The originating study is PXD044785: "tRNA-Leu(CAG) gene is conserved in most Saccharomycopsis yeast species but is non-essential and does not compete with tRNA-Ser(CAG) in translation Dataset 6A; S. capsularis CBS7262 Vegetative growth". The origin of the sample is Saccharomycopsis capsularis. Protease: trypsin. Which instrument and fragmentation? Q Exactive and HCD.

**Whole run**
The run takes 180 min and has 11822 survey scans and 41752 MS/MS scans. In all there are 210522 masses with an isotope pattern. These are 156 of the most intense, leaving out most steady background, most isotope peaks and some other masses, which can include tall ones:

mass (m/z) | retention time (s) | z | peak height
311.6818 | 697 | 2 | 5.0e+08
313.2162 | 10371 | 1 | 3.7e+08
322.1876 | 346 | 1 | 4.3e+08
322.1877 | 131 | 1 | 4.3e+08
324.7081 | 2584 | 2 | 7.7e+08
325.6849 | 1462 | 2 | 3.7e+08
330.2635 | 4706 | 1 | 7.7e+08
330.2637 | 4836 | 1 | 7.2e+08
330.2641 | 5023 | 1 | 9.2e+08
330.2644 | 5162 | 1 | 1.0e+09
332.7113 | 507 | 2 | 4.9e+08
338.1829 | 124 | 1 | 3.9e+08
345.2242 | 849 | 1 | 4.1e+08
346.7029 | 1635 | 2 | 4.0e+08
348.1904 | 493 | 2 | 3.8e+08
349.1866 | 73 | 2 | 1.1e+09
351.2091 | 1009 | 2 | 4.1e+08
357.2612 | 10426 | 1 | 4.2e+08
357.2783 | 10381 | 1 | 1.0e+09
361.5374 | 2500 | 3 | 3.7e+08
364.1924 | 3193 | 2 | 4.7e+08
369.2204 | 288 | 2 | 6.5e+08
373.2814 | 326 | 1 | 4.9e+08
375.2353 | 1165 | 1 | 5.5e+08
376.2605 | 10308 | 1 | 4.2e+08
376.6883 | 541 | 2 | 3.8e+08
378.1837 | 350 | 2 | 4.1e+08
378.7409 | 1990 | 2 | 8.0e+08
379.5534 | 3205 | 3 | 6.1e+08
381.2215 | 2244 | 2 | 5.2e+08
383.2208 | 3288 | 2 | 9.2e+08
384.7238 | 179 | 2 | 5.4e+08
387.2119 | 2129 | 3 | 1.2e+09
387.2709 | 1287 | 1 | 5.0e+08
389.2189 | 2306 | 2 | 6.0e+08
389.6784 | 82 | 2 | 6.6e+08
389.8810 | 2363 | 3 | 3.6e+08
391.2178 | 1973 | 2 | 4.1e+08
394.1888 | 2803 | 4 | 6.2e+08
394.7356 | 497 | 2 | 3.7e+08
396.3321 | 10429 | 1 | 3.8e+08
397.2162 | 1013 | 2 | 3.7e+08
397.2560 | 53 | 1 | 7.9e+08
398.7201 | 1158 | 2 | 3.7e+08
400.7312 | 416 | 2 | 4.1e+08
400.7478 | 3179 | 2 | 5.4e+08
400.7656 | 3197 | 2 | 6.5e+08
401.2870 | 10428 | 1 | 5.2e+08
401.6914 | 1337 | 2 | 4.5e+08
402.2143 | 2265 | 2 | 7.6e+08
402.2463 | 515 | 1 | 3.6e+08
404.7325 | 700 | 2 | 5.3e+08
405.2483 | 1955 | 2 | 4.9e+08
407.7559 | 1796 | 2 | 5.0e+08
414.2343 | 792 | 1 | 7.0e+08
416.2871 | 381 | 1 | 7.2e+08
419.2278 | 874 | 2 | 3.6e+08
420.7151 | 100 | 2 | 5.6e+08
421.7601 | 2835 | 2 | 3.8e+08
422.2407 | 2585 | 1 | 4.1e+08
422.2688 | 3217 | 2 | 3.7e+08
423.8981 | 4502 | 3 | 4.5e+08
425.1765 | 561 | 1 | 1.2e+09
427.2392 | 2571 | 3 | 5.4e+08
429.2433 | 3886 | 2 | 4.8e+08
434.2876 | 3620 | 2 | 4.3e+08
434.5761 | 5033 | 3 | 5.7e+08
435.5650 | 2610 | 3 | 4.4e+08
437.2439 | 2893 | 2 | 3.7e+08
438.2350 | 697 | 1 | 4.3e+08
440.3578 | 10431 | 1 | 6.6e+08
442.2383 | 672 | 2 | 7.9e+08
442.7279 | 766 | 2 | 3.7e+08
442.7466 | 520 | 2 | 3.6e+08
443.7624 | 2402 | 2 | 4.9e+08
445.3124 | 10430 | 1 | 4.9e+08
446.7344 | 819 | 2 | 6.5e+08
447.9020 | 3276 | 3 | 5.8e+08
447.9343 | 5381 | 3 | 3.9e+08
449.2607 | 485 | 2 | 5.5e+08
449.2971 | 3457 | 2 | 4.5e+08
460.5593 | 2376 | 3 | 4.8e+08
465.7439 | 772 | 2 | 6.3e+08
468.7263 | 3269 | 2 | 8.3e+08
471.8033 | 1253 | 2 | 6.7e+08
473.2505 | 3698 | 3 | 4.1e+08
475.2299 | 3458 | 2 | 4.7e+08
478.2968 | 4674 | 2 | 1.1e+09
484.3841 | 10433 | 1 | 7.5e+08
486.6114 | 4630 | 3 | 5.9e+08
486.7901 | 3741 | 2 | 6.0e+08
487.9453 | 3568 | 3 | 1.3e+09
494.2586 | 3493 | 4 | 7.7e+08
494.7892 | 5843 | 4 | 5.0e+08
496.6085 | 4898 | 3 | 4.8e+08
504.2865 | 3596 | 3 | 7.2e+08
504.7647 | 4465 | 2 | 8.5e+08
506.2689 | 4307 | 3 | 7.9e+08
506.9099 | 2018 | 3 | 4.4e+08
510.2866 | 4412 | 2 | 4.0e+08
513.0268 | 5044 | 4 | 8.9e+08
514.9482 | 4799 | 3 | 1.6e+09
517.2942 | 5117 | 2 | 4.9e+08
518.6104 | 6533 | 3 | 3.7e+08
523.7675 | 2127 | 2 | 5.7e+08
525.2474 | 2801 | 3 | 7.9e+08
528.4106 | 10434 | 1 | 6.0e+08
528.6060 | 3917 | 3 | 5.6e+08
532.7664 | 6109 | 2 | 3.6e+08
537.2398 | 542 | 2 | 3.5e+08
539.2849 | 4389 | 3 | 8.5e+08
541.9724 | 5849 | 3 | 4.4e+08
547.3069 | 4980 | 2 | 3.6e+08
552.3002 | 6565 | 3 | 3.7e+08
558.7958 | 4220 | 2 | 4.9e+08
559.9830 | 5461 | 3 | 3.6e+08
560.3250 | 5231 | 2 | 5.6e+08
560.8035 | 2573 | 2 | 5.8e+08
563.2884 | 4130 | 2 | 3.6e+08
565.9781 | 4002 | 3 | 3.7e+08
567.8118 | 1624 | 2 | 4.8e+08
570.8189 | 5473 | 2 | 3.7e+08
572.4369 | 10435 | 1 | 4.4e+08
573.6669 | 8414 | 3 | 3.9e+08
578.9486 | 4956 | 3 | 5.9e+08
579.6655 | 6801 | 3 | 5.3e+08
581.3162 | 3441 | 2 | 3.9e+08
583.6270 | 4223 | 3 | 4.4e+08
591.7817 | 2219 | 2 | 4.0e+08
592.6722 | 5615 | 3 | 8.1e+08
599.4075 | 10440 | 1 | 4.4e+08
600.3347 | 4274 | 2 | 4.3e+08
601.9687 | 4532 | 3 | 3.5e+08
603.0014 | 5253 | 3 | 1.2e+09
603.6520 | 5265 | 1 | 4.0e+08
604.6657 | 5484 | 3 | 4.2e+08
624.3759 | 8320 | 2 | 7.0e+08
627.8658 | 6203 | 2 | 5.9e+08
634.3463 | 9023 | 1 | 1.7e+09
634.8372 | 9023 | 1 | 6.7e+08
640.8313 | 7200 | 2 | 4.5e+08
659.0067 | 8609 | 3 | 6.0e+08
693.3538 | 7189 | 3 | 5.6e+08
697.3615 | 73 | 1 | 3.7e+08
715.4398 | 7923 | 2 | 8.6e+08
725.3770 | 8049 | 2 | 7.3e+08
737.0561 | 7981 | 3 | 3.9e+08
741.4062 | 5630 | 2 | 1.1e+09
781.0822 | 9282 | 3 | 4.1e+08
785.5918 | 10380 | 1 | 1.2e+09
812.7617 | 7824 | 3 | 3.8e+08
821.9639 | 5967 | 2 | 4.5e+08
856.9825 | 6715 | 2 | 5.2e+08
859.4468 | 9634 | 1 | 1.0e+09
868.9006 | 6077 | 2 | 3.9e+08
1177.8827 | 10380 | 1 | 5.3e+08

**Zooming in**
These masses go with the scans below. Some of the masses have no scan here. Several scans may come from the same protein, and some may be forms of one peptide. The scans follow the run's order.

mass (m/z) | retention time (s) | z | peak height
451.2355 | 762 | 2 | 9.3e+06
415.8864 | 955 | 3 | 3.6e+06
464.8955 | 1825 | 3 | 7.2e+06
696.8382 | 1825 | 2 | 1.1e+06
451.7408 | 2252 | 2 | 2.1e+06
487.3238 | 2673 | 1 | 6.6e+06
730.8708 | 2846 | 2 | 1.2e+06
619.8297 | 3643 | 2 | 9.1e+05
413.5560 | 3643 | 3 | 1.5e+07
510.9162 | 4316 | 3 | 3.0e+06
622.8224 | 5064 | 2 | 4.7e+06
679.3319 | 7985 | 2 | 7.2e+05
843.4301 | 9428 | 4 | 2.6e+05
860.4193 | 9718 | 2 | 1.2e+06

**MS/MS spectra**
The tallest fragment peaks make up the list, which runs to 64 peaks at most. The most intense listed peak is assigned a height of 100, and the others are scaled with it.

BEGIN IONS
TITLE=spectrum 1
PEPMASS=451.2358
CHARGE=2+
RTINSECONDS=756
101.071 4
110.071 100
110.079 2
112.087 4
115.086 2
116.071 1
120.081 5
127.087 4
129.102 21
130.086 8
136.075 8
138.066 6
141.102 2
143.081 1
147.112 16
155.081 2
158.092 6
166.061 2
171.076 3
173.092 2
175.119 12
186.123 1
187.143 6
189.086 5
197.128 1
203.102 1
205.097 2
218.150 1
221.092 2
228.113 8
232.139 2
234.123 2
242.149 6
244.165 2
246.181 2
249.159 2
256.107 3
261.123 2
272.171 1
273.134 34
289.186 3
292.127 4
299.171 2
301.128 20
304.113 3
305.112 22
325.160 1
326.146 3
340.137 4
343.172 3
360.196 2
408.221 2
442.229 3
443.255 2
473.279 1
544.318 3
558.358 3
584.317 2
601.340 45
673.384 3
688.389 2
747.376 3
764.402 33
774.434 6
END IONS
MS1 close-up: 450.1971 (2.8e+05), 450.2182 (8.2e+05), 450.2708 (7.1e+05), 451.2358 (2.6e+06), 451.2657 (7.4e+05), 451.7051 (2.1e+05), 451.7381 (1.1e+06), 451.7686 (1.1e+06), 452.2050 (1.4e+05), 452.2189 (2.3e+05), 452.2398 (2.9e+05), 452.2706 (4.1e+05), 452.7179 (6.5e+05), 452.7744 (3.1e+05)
Interpretation: HYGALQGR (prob. 99%)
Source protein: Phosphoglycerate mutase (DASC09_061890, A0AAV5QW57, Saccharomycopsis crataegensis)
Annotated peaks:
110.071 → imm. H
601.340 → y6
273.134 → a2
764.402 → y7
301.128 → b2
175.119 → y1
136.075 → imm. Y
242.149 → LQ internal
158.092 → y1-NH3
292.127 → YGA internal
101.071 → imm. Q
340.137 → b3-H2O
112.087 → imm. R-NH3
544.318 → y5
442.229 → precursor-H2O²⁺
747.376 → y7-NH3
343.172 → y3-NH3
221.092 → YG internal
232.139 → y2
360.196 → y3
584.317 → y6-NH3
299.171 → LQG internal
473.279 → y4

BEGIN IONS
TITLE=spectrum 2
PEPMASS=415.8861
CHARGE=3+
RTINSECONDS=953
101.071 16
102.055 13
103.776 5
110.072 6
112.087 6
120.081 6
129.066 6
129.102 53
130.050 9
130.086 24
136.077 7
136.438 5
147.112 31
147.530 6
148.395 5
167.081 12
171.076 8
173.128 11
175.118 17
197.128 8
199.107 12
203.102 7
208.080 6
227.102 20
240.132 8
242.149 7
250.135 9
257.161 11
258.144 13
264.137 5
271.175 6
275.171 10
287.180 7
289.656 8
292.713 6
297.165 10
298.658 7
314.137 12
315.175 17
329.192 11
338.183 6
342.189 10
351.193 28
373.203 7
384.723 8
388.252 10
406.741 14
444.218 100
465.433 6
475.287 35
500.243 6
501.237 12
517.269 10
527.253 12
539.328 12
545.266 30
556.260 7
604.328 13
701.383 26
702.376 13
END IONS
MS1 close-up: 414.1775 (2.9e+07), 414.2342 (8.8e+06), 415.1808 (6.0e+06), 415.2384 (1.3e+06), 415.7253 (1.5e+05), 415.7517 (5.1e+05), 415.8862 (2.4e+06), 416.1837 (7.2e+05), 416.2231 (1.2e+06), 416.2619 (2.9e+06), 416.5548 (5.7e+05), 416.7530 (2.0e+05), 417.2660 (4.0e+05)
Interpretation: RGTETPESLQK (prob. 99%)
Source protein: Guanylate kinase (DASC09_057330, A0AAV5QUI8, Saccharomycopsis crataegensis)
Annotated peaks:
444.218 → b4
129.102 → y1-H2O
475.287 → y4
147.112 → y1
545.266 → b5
351.193 → y6²⁺
701.383 → y6
130.086 → y1-NH3
227.102 → PE internal
315.175 → b3
101.071 → imm. Q
258.144 → y2-NH3
102.055 → imm. E
604.328 → y5
199.107 → TP internal
527.253 → b5-H2O
257.161 → y2-H2O
297.165 → b3-H2O
275.171 → y2
342.189 → y6-H2O²⁺
517.269 → a5
388.252 → y3
242.149 → LQ internal
287.180 → a3
112.087 → imm. R-NH3

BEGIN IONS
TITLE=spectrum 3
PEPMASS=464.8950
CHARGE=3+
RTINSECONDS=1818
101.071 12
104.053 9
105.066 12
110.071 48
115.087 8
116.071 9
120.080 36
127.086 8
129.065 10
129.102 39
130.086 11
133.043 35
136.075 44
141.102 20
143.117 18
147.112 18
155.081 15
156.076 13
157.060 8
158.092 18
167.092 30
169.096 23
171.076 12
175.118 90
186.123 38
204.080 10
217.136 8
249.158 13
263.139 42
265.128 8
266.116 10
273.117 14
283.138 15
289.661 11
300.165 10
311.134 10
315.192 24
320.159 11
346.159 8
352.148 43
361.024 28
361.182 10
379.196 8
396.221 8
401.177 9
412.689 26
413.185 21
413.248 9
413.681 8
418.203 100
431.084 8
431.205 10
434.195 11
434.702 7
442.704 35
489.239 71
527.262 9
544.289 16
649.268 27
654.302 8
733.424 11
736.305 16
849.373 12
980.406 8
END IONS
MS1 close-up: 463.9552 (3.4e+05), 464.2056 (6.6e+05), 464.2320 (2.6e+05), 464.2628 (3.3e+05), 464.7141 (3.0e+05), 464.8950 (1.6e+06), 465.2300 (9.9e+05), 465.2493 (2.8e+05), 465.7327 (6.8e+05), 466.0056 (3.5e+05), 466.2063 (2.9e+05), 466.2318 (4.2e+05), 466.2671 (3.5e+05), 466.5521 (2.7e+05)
Interpretation: INK[+57.0215]MLSC[+57.0215]AGADR (prob. 70%)
Source protein: Ribosomal 60S subunit protein L10 (DASC09_018710, A0AAV5QIV4, Saccharomycopsis crataegensis), if the peptide is right
Annotated peaks:
418.203 → y4
175.118 → y1
489.239 → y5
133.043 → imm. C(cam)
649.268 → y6
158.092 → y1-NH3
736.305 → y7
544.289 → b4
273.117 → y2-NH3
361.182 → y3
431.205 → NK[+57.0215]M internal
413.248 → b3
527.262 → b4-NH3
401.177 → y4-NH3
104.053 → imm. M
396.221 → b3-NH3

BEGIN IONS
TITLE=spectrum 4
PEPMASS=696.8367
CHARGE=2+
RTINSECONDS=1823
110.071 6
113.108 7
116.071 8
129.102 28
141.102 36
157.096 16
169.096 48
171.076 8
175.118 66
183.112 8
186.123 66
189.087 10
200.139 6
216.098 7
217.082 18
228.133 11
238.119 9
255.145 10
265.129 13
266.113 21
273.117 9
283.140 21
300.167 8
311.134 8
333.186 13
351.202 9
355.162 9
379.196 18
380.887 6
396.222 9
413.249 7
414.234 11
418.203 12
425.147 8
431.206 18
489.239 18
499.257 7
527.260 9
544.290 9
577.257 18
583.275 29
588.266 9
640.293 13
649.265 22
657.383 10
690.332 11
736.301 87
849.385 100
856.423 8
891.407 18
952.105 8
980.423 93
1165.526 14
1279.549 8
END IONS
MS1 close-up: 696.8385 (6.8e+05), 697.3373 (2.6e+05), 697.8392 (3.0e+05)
Interpretation: INK[+57.0215]MLSC[+57.0215]AGADR (prob. 90%)
Source protein: Ribosomal 60S subunit protein L10 (DASC09_018710, A0AAV5QIV4, Saccharomycopsis crataegensis)
Annotated peaks:
849.385 → y8
980.423 → y9
736.301 → y7
175.118 → y1
583.275 → y10²⁺
649.265 → y6
431.206 → NK[+57.0215]M internal
489.239 → y5
640.293 → y11²⁺
418.203 → y4
228.133 → b2
396.222 → b3-NH3
273.117 → y2-NH3
527.260 → b4-NH3
544.290 → b4
300.167 → NK[+57.0215] internal
413.249 → b3
200.139 → a2

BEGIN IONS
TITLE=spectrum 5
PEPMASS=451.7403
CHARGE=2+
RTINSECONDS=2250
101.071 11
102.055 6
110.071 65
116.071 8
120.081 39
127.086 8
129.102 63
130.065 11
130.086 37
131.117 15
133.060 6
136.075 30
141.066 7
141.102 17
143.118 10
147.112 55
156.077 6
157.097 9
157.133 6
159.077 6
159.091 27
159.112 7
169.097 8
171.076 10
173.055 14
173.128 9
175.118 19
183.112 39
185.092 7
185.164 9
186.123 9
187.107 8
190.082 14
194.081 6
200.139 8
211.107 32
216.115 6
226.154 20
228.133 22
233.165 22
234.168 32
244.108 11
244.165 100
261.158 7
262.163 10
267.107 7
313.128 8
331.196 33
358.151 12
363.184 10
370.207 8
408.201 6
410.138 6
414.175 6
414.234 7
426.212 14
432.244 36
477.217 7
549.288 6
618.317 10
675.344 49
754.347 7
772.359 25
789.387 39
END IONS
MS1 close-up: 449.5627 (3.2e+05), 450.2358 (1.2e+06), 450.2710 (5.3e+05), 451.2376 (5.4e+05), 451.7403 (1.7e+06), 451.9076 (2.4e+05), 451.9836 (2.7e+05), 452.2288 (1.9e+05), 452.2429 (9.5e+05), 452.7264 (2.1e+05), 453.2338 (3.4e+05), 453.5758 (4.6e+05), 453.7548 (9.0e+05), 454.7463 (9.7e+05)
Interpretation: LNGWTSPK (prob. 99%)
Source protein: Aconitate hydratase, mitochondrial (DASC09_047590, A0AAV5QRQ2, Saccharomycopsis crataegensis)
Annotated peaks:
244.165 → y2
129.102 → y1-H2O
147.112 → y1
675.344 → y6
789.387 → y7
130.086 → y1-NH3
432.244 → y4
331.196 → y3
211.107 → b2-NH3
159.091 → imm. W
772.359 → y7-NH3
228.133 → b2
226.154 → y2-H2O
358.151 → NGW internal
244.108 → GW internal
618.317 → y5
157.097 → SP-CO internal
200.139 → a2
185.092 → SP internal
414.234 → y4-H2O
216.115 → GW-CO internal

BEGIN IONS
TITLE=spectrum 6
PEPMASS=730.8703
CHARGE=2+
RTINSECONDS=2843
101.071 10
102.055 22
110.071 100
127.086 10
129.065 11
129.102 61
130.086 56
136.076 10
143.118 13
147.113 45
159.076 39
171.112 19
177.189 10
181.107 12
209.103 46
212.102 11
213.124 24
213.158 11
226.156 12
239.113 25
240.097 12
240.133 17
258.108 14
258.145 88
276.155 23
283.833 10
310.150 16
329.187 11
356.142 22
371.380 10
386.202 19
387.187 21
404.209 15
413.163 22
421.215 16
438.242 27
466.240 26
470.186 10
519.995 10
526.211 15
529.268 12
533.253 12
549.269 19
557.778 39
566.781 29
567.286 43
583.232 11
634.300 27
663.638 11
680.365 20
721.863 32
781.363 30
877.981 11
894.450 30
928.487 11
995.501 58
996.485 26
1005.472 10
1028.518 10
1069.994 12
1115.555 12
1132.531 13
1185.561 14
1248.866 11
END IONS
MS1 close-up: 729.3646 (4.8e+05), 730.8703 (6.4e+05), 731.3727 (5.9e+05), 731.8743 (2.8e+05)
Interpretation: no reliable match

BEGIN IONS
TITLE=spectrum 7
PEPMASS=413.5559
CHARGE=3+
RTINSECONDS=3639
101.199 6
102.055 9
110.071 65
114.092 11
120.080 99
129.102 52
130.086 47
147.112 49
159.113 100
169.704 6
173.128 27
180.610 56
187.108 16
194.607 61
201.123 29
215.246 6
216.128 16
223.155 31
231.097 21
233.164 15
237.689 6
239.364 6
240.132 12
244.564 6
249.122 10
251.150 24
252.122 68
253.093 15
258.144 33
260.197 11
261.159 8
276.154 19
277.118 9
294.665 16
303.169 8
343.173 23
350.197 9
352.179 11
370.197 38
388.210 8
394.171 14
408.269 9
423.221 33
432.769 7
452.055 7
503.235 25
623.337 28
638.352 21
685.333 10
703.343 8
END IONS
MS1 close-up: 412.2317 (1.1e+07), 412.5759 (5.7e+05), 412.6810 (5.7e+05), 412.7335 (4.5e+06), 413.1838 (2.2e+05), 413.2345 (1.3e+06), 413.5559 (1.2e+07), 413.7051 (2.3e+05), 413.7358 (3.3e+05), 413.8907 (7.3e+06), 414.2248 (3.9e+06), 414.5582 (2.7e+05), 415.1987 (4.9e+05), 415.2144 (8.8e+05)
Interpretation: HIHDLSLFEK (prob. 99%)
Source protein: Endoplasmic reticulum-Golgi intermediate compartment protein (DASC09_025650, A0AAV5QLM5, Saccharomycopsis crataegensis)
Annotated peaks:
120.080 → imm. F
252.122 → b4²⁺
110.071 → imm. H
194.607 → b3²⁺
129.102 → y1-H2O
147.112 → y1
130.086 → y1-NH3
370.197 → b3-H2O
423.221 → y3
258.144 → y2-H2O
223.155 → a2
201.123 → LS internal
623.337 → y5
173.128 → LS-CO internal
503.235 → b4
251.150 → b2
343.173 → b6-H2O²⁺
276.154 → y2
253.093 → HD internal
233.164 → LF-CO internal
352.179 → b6²⁺
685.333 → b6-H2O
249.122 → FE-CO internal
102.055 → imm. E
277.118 → FE internal
261.159 → LF internal
703.343 → b6
388.210 → b3
303.169 → y5-H2O²⁺

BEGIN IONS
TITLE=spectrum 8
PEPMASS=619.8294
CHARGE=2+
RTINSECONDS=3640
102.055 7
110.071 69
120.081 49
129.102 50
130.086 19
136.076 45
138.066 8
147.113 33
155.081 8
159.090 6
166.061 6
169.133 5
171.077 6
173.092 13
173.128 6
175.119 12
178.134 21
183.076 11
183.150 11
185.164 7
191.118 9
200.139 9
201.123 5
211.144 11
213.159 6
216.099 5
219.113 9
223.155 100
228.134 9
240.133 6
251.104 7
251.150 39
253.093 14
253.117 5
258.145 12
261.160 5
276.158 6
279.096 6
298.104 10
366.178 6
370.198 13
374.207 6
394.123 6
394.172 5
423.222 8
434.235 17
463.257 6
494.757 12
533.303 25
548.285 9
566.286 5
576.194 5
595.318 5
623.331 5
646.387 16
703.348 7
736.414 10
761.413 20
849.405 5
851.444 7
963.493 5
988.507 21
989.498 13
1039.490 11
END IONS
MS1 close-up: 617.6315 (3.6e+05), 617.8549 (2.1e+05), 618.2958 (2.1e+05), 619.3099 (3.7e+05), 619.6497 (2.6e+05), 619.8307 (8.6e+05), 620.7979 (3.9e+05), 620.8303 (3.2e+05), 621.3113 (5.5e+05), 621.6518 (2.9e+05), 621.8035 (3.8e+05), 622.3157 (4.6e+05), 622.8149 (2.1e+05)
Same neutral mass as scan 7, in a different charge state and at about the same time. Recurring here: scan 7's b2, b6, y1, y2, y3 and y5.
Interpretation: HIHDLSLFEK (prob. 99%)
Source protein: Endoplasmic reticulum-Golgi intermediate compartment protein (DASC09_025650, A0AAV5QLM5, Saccharomycopsis crataegensis)
Annotated peaks:
223.155 → a2
110.071 → imm. H
129.102 → y1-H2O
120.081 → imm. F
251.150 → b2
147.113 → y1
988.507 → y8
130.086 → y1-NH3
253.093 → HD internal
370.198 → b3-H2O
258.145 → y2-H2O
494.757 → y8²⁺
736.414 → y6
423.222 → y3
102.055 → imm. E
851.444 → y7
703.348 → b6
173.128 → LS-CO internal
366.178 → IHD internal
276.158 → y2
261.160 → LF internal
963.493 → b8
201.123 → LS internal
623.331 → y5

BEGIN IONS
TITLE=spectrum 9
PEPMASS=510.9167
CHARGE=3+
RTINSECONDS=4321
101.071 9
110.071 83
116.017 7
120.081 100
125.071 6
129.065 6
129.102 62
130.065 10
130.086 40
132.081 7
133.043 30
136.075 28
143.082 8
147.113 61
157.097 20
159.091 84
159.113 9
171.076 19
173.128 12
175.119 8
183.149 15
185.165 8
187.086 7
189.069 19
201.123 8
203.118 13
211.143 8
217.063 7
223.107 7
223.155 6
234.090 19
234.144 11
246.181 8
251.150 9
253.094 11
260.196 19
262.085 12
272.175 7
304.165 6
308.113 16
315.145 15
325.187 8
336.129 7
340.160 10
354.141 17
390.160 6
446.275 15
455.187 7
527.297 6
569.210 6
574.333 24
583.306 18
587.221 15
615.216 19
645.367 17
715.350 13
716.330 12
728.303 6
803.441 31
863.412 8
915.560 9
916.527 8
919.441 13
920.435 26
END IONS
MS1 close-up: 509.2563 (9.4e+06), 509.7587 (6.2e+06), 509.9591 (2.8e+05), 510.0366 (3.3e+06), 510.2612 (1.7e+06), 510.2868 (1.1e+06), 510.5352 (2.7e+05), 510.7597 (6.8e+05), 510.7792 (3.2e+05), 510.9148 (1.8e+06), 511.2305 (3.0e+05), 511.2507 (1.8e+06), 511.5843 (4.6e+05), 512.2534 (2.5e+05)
Interpretation: C[+57.0215]TTDHISAAGAWLK (prob. 99%)
Source protein: Aconitate hydratase, mitochondrial (DASC09_047590, A0AAV5QRQ2, Saccharomycopsis crataegensis)
Annotated peaks:
159.091 → imm. W
110.071 → imm. H
129.102 → y1-H2O
147.113 → y1
130.086 → y1-NH3
803.441 → y8
133.043 → a1
574.333 → y5
234.090 → a2
260.196 → y2
615.216 → b5
645.367 → y6
354.141 → TDH internal
308.113 → b5²⁺
446.275 → y3
587.221 → a5
315.145 → GAW internal
262.085 → b2
173.128 → IS-CO internal
253.094 → DH internal
251.150 → HI internal
101.071 → AG-CO internal
201.123 → IS internal
143.082 → AA internal
916.527 → y9
336.129 → TDH-H2O internal
455.187 → TTDH internal
129.065 → AG internal
728.303 → b6
223.155 → HI-CO internal
527.297 → y10²⁺

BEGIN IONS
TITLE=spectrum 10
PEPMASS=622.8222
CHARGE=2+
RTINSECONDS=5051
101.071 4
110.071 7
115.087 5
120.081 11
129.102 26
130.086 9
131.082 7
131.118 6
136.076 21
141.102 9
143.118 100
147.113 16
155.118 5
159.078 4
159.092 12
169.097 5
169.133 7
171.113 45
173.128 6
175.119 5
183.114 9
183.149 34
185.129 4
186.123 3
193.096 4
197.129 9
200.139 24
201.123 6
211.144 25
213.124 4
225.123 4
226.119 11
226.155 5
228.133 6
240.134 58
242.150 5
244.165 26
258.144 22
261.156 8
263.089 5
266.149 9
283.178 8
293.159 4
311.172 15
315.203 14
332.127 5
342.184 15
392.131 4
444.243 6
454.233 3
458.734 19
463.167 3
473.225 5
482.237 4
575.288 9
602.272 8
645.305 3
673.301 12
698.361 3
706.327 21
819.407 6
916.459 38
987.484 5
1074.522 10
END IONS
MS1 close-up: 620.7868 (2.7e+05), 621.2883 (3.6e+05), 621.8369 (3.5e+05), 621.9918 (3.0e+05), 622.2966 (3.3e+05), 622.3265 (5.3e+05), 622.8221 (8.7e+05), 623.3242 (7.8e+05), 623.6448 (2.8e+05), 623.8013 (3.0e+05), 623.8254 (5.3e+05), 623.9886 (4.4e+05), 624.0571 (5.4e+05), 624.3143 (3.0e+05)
Interpretation: GISAPIMMEAPK (prob. 99%)
Source protein: Mitochondrial 2-oxodicarboxylate carrier (DASC09_023970, A0AAV5QKD2, Saccharomycopsis crataegensis)
Annotated peaks:
143.118 → a2
240.134 → b3-H2O
171.113 → b2
916.459 → y8
183.149 → PI-CO internal
244.165 → y2
129.102 → y1-H2O
211.144 → PI internal
258.144 → b3
706.327 → y6
458.734 → y8²⁺
147.113 → y1
342.184 → PIM internal
311.172 → b4-H2O
315.203 → y3
673.301 → PIMMEA internal
1074.522 → y10
575.288 → y5
130.086 → y1-NH3
141.102 → AP-CO internal
183.114 → IS-H2O internal
131.082 → SA-CO internal
201.123 → IS internal
444.243 → y4
819.407 → y7
173.128 → IS-CO internal
226.155 → y2-H2O
169.097 → AP internal
332.127 → MEA internal
263.089 → MM internal
473.225 → PIMM internal
392.131 → MME internal
159.078 → SA internal
463.167 → MMEA internal

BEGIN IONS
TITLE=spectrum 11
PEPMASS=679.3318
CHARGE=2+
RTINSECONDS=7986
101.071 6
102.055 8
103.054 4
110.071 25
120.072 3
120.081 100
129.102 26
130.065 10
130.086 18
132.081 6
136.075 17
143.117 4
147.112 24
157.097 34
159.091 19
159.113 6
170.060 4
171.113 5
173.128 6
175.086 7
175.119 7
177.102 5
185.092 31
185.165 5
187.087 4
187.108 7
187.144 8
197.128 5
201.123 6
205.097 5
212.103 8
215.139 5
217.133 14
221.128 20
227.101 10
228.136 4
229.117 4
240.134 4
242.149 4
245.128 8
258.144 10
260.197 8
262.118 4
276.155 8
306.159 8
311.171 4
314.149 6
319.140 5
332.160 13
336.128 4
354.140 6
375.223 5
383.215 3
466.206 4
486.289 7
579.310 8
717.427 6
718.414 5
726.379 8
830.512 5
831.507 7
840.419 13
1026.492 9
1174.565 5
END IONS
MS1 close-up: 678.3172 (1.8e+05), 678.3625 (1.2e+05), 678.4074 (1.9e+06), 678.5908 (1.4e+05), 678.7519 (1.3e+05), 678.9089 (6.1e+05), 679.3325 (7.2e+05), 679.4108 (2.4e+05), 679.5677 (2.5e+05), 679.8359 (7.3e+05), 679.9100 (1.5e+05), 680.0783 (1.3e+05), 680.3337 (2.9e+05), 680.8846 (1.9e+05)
Interpretation: SPFWNFGFVEK (prob. 99%)
Source protein: Histone acetyltransferase (DASC09_014870, A0AAV5QHR1, Saccharomycopsis crataegensis)
Annotated peaks:
120.081 → imm. F
157.097 → a2
185.092 → b2
129.102 → y1-H2O
147.112 → y1
159.091 → imm. W
130.086 → y1-NH3
217.133 → PF-CO internal
840.419 → y7
332.160 → b3
258.144 → y2-H2O
1026.492 → y8
726.379 → y6
102.055 → imm. E
276.155 → y2
579.310 → y5
245.128 → PF internal
314.149 → b3-H2O
201.123 → VE-CO internal
177.102 → FG-CO internal
205.097 → FG internal
375.223 → y3
319.140 → NFG internal
466.206 → NFGF internal
229.117 → VE internal
262.118 → NF internal

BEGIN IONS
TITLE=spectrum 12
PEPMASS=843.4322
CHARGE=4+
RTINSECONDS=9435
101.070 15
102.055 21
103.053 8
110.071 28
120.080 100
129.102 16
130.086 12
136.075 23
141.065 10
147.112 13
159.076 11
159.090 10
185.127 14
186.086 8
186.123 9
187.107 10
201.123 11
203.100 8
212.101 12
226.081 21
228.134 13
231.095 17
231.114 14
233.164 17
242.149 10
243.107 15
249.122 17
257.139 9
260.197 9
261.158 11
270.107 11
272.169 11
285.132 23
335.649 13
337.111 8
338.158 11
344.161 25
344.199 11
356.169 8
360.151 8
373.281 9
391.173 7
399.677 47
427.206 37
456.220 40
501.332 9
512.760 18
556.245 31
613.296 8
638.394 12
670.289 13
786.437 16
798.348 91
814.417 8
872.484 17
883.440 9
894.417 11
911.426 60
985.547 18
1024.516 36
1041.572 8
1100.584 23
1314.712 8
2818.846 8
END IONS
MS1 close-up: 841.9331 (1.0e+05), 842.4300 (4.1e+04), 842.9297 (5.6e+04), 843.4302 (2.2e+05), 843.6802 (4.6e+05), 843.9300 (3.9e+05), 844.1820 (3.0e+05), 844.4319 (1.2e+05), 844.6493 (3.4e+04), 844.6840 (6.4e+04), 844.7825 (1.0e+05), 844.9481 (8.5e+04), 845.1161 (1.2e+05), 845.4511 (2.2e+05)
Interpretation: HFAAENQLLFTEASALNAENVDLSFHQLLK (prob. 99%)
Source protein: Rab family GTPase (DASC09_030390, A0AAV5QMN9, Saccharomycopsis crataegensis)
Annotated peaks:
120.080 → imm. F
798.348 → b7
911.426 → b8
399.677 → b7²⁺
456.220 → b8²⁺
427.206 → b4
1024.516 → b9
556.245 → b5
110.071 → imm. H
285.132 → b2
102.055 → imm. E
512.760 → b9²⁺
249.122 → FT internal
872.484 → y7
231.095 → TE internal
233.164 → LF-CO internal
129.102 → y1-H2O
101.070 → imm. Q
243.107 → NQ internal
185.127 → AL internal
335.649 → b6²⁺
670.289 → b6
147.112 → y1
228.134 → LN internal
638.394 → y5
130.086 → y1-NH3
338.158 → b3-H2O
159.076 → AS internal
201.123 → LS internal
261.158 → LF internal
141.065 → AS-H2O internal
242.149 → QL internal
257.139 → a2
501.332 → y4
260.197 → y2
373.281 → y3
883.440 → a8
814.417 → y14²⁺
203.100 → TE-CO internal
186.086 → NA internal
356.169 → b3

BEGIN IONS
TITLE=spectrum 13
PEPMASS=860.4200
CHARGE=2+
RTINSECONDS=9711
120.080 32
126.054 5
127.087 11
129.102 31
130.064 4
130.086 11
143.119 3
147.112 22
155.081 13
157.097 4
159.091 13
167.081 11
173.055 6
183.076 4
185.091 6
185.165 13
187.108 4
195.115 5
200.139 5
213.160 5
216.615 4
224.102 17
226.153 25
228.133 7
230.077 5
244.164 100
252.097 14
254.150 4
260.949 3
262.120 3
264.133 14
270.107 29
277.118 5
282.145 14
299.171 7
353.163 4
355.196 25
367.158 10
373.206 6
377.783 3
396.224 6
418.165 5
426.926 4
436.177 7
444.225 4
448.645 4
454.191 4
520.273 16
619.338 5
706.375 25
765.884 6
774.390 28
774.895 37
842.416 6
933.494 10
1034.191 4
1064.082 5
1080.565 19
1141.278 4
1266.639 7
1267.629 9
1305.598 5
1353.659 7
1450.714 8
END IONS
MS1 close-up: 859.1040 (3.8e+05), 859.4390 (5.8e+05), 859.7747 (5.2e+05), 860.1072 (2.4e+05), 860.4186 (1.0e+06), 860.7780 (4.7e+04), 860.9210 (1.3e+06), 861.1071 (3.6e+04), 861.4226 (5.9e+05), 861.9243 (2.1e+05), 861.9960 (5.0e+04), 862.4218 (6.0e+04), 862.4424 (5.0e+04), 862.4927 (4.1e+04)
Interpretation: DGPPSWFNISVFEPK (prob. 99%)
Source protein: Single-stranded DNA-binding protein (DASC09_013490, A0AAV5QH81, Saccharomycopsis crataegensis)
Annotated peaks:
244.164 → y2
774.895 → y13²⁺ isotope
120.080 → imm. F
129.102 → y1-H2O
270.107 → b3
774.390 → y13²⁺
706.375 → y6
355.196 → y3-H2O
226.153 → y2-H2O
147.112 → y1
1080.565 → y9
520.273 → y4
282.145 → PPS internal
252.097 → b3-H2O
264.133 → PPS-H2O internal
155.081 → GP internal
159.091 → imm. W
167.081 → PS-H2O internal
127.087 → GP-CO internal
130.086 → y1-NH3
933.494 → y8
367.158 → b4
1450.714 → y12
436.177 → b5-H2O
1266.639 → y10
228.133 → NI internal
1353.659 → y11
373.206 → y3
185.091 → PS internal
173.055 → b2
765.884 → y13-NH3²⁺
619.338 → y5
277.118 → FE internal
200.139 → NI-CO internal
187.108 → SV internal
157.097 → PS-CO internal
454.191 → b5

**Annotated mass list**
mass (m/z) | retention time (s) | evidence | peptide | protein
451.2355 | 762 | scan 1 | HYGALQGR | Phosphoglycerate mutase (A0AAV5QW57)
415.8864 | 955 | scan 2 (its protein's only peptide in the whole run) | RGTETPESLQK | Guanylate kinase (A0AAV5QUI8) (rests on one peptide)
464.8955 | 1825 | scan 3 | INK[+57.0215]MLSC[+57.0215]AGADR (uncertain) | Ribosomal 60S subunit protein L10 (A0AAV5QIV4), if the peptide is right
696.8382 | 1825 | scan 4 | INK[+57.0215]MLSC[+57.0215]AGADR | Ribosomal 60S subunit protein L10 (A0AAV5QIV4)
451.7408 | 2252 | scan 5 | LNGWTSPK | Aconitate hydratase, mitochondrial (A0AAV5QRQ2)
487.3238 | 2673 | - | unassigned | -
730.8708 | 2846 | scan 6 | unassigned | -
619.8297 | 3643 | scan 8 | HIHDLSLFEK | Endoplasmic reticulum-Golgi intermediate compartment protein (A0AAV5QLM5)
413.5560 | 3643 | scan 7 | HIHDLSLFEK | Endoplasmic reticulum-Golgi intermediate compartment protein (A0AAV5QLM5)
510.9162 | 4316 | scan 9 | C[+57.0215]TTDHISAAGAWLK | Aconitate hydratase, mitochondrial (A0AAV5QRQ2)
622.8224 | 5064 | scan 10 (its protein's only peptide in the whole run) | GISAPIMMEAPK | Mitochondrial 2-oxodicarboxylate carrier (A0AAV5QKD2) (rests on one peptide)
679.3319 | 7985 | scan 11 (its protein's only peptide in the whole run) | SPFWNFGFVEK | Histone acetyltransferase (A0AAV5QHR1) (rests on one peptide)
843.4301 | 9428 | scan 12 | HFAAENQLLFTEASALNAENVDLSFHQLLK | Rab family GTPase (A0AAV5QMN9)
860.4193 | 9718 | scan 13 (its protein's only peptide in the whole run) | DGPPSWFNISVFEPK | Single-stranded DNA-binding protein (A0AAV5QH81) (rests on one peptide)

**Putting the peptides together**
- Scans 5 and 9: 2 peptides of Aconitate hydratase, mitochondrial (DASC09_047590, A0AAV5QRQ2, Saccharomycopsis crataegensis). These scans cover residues 244-251 and 604-617 of its 802 residues.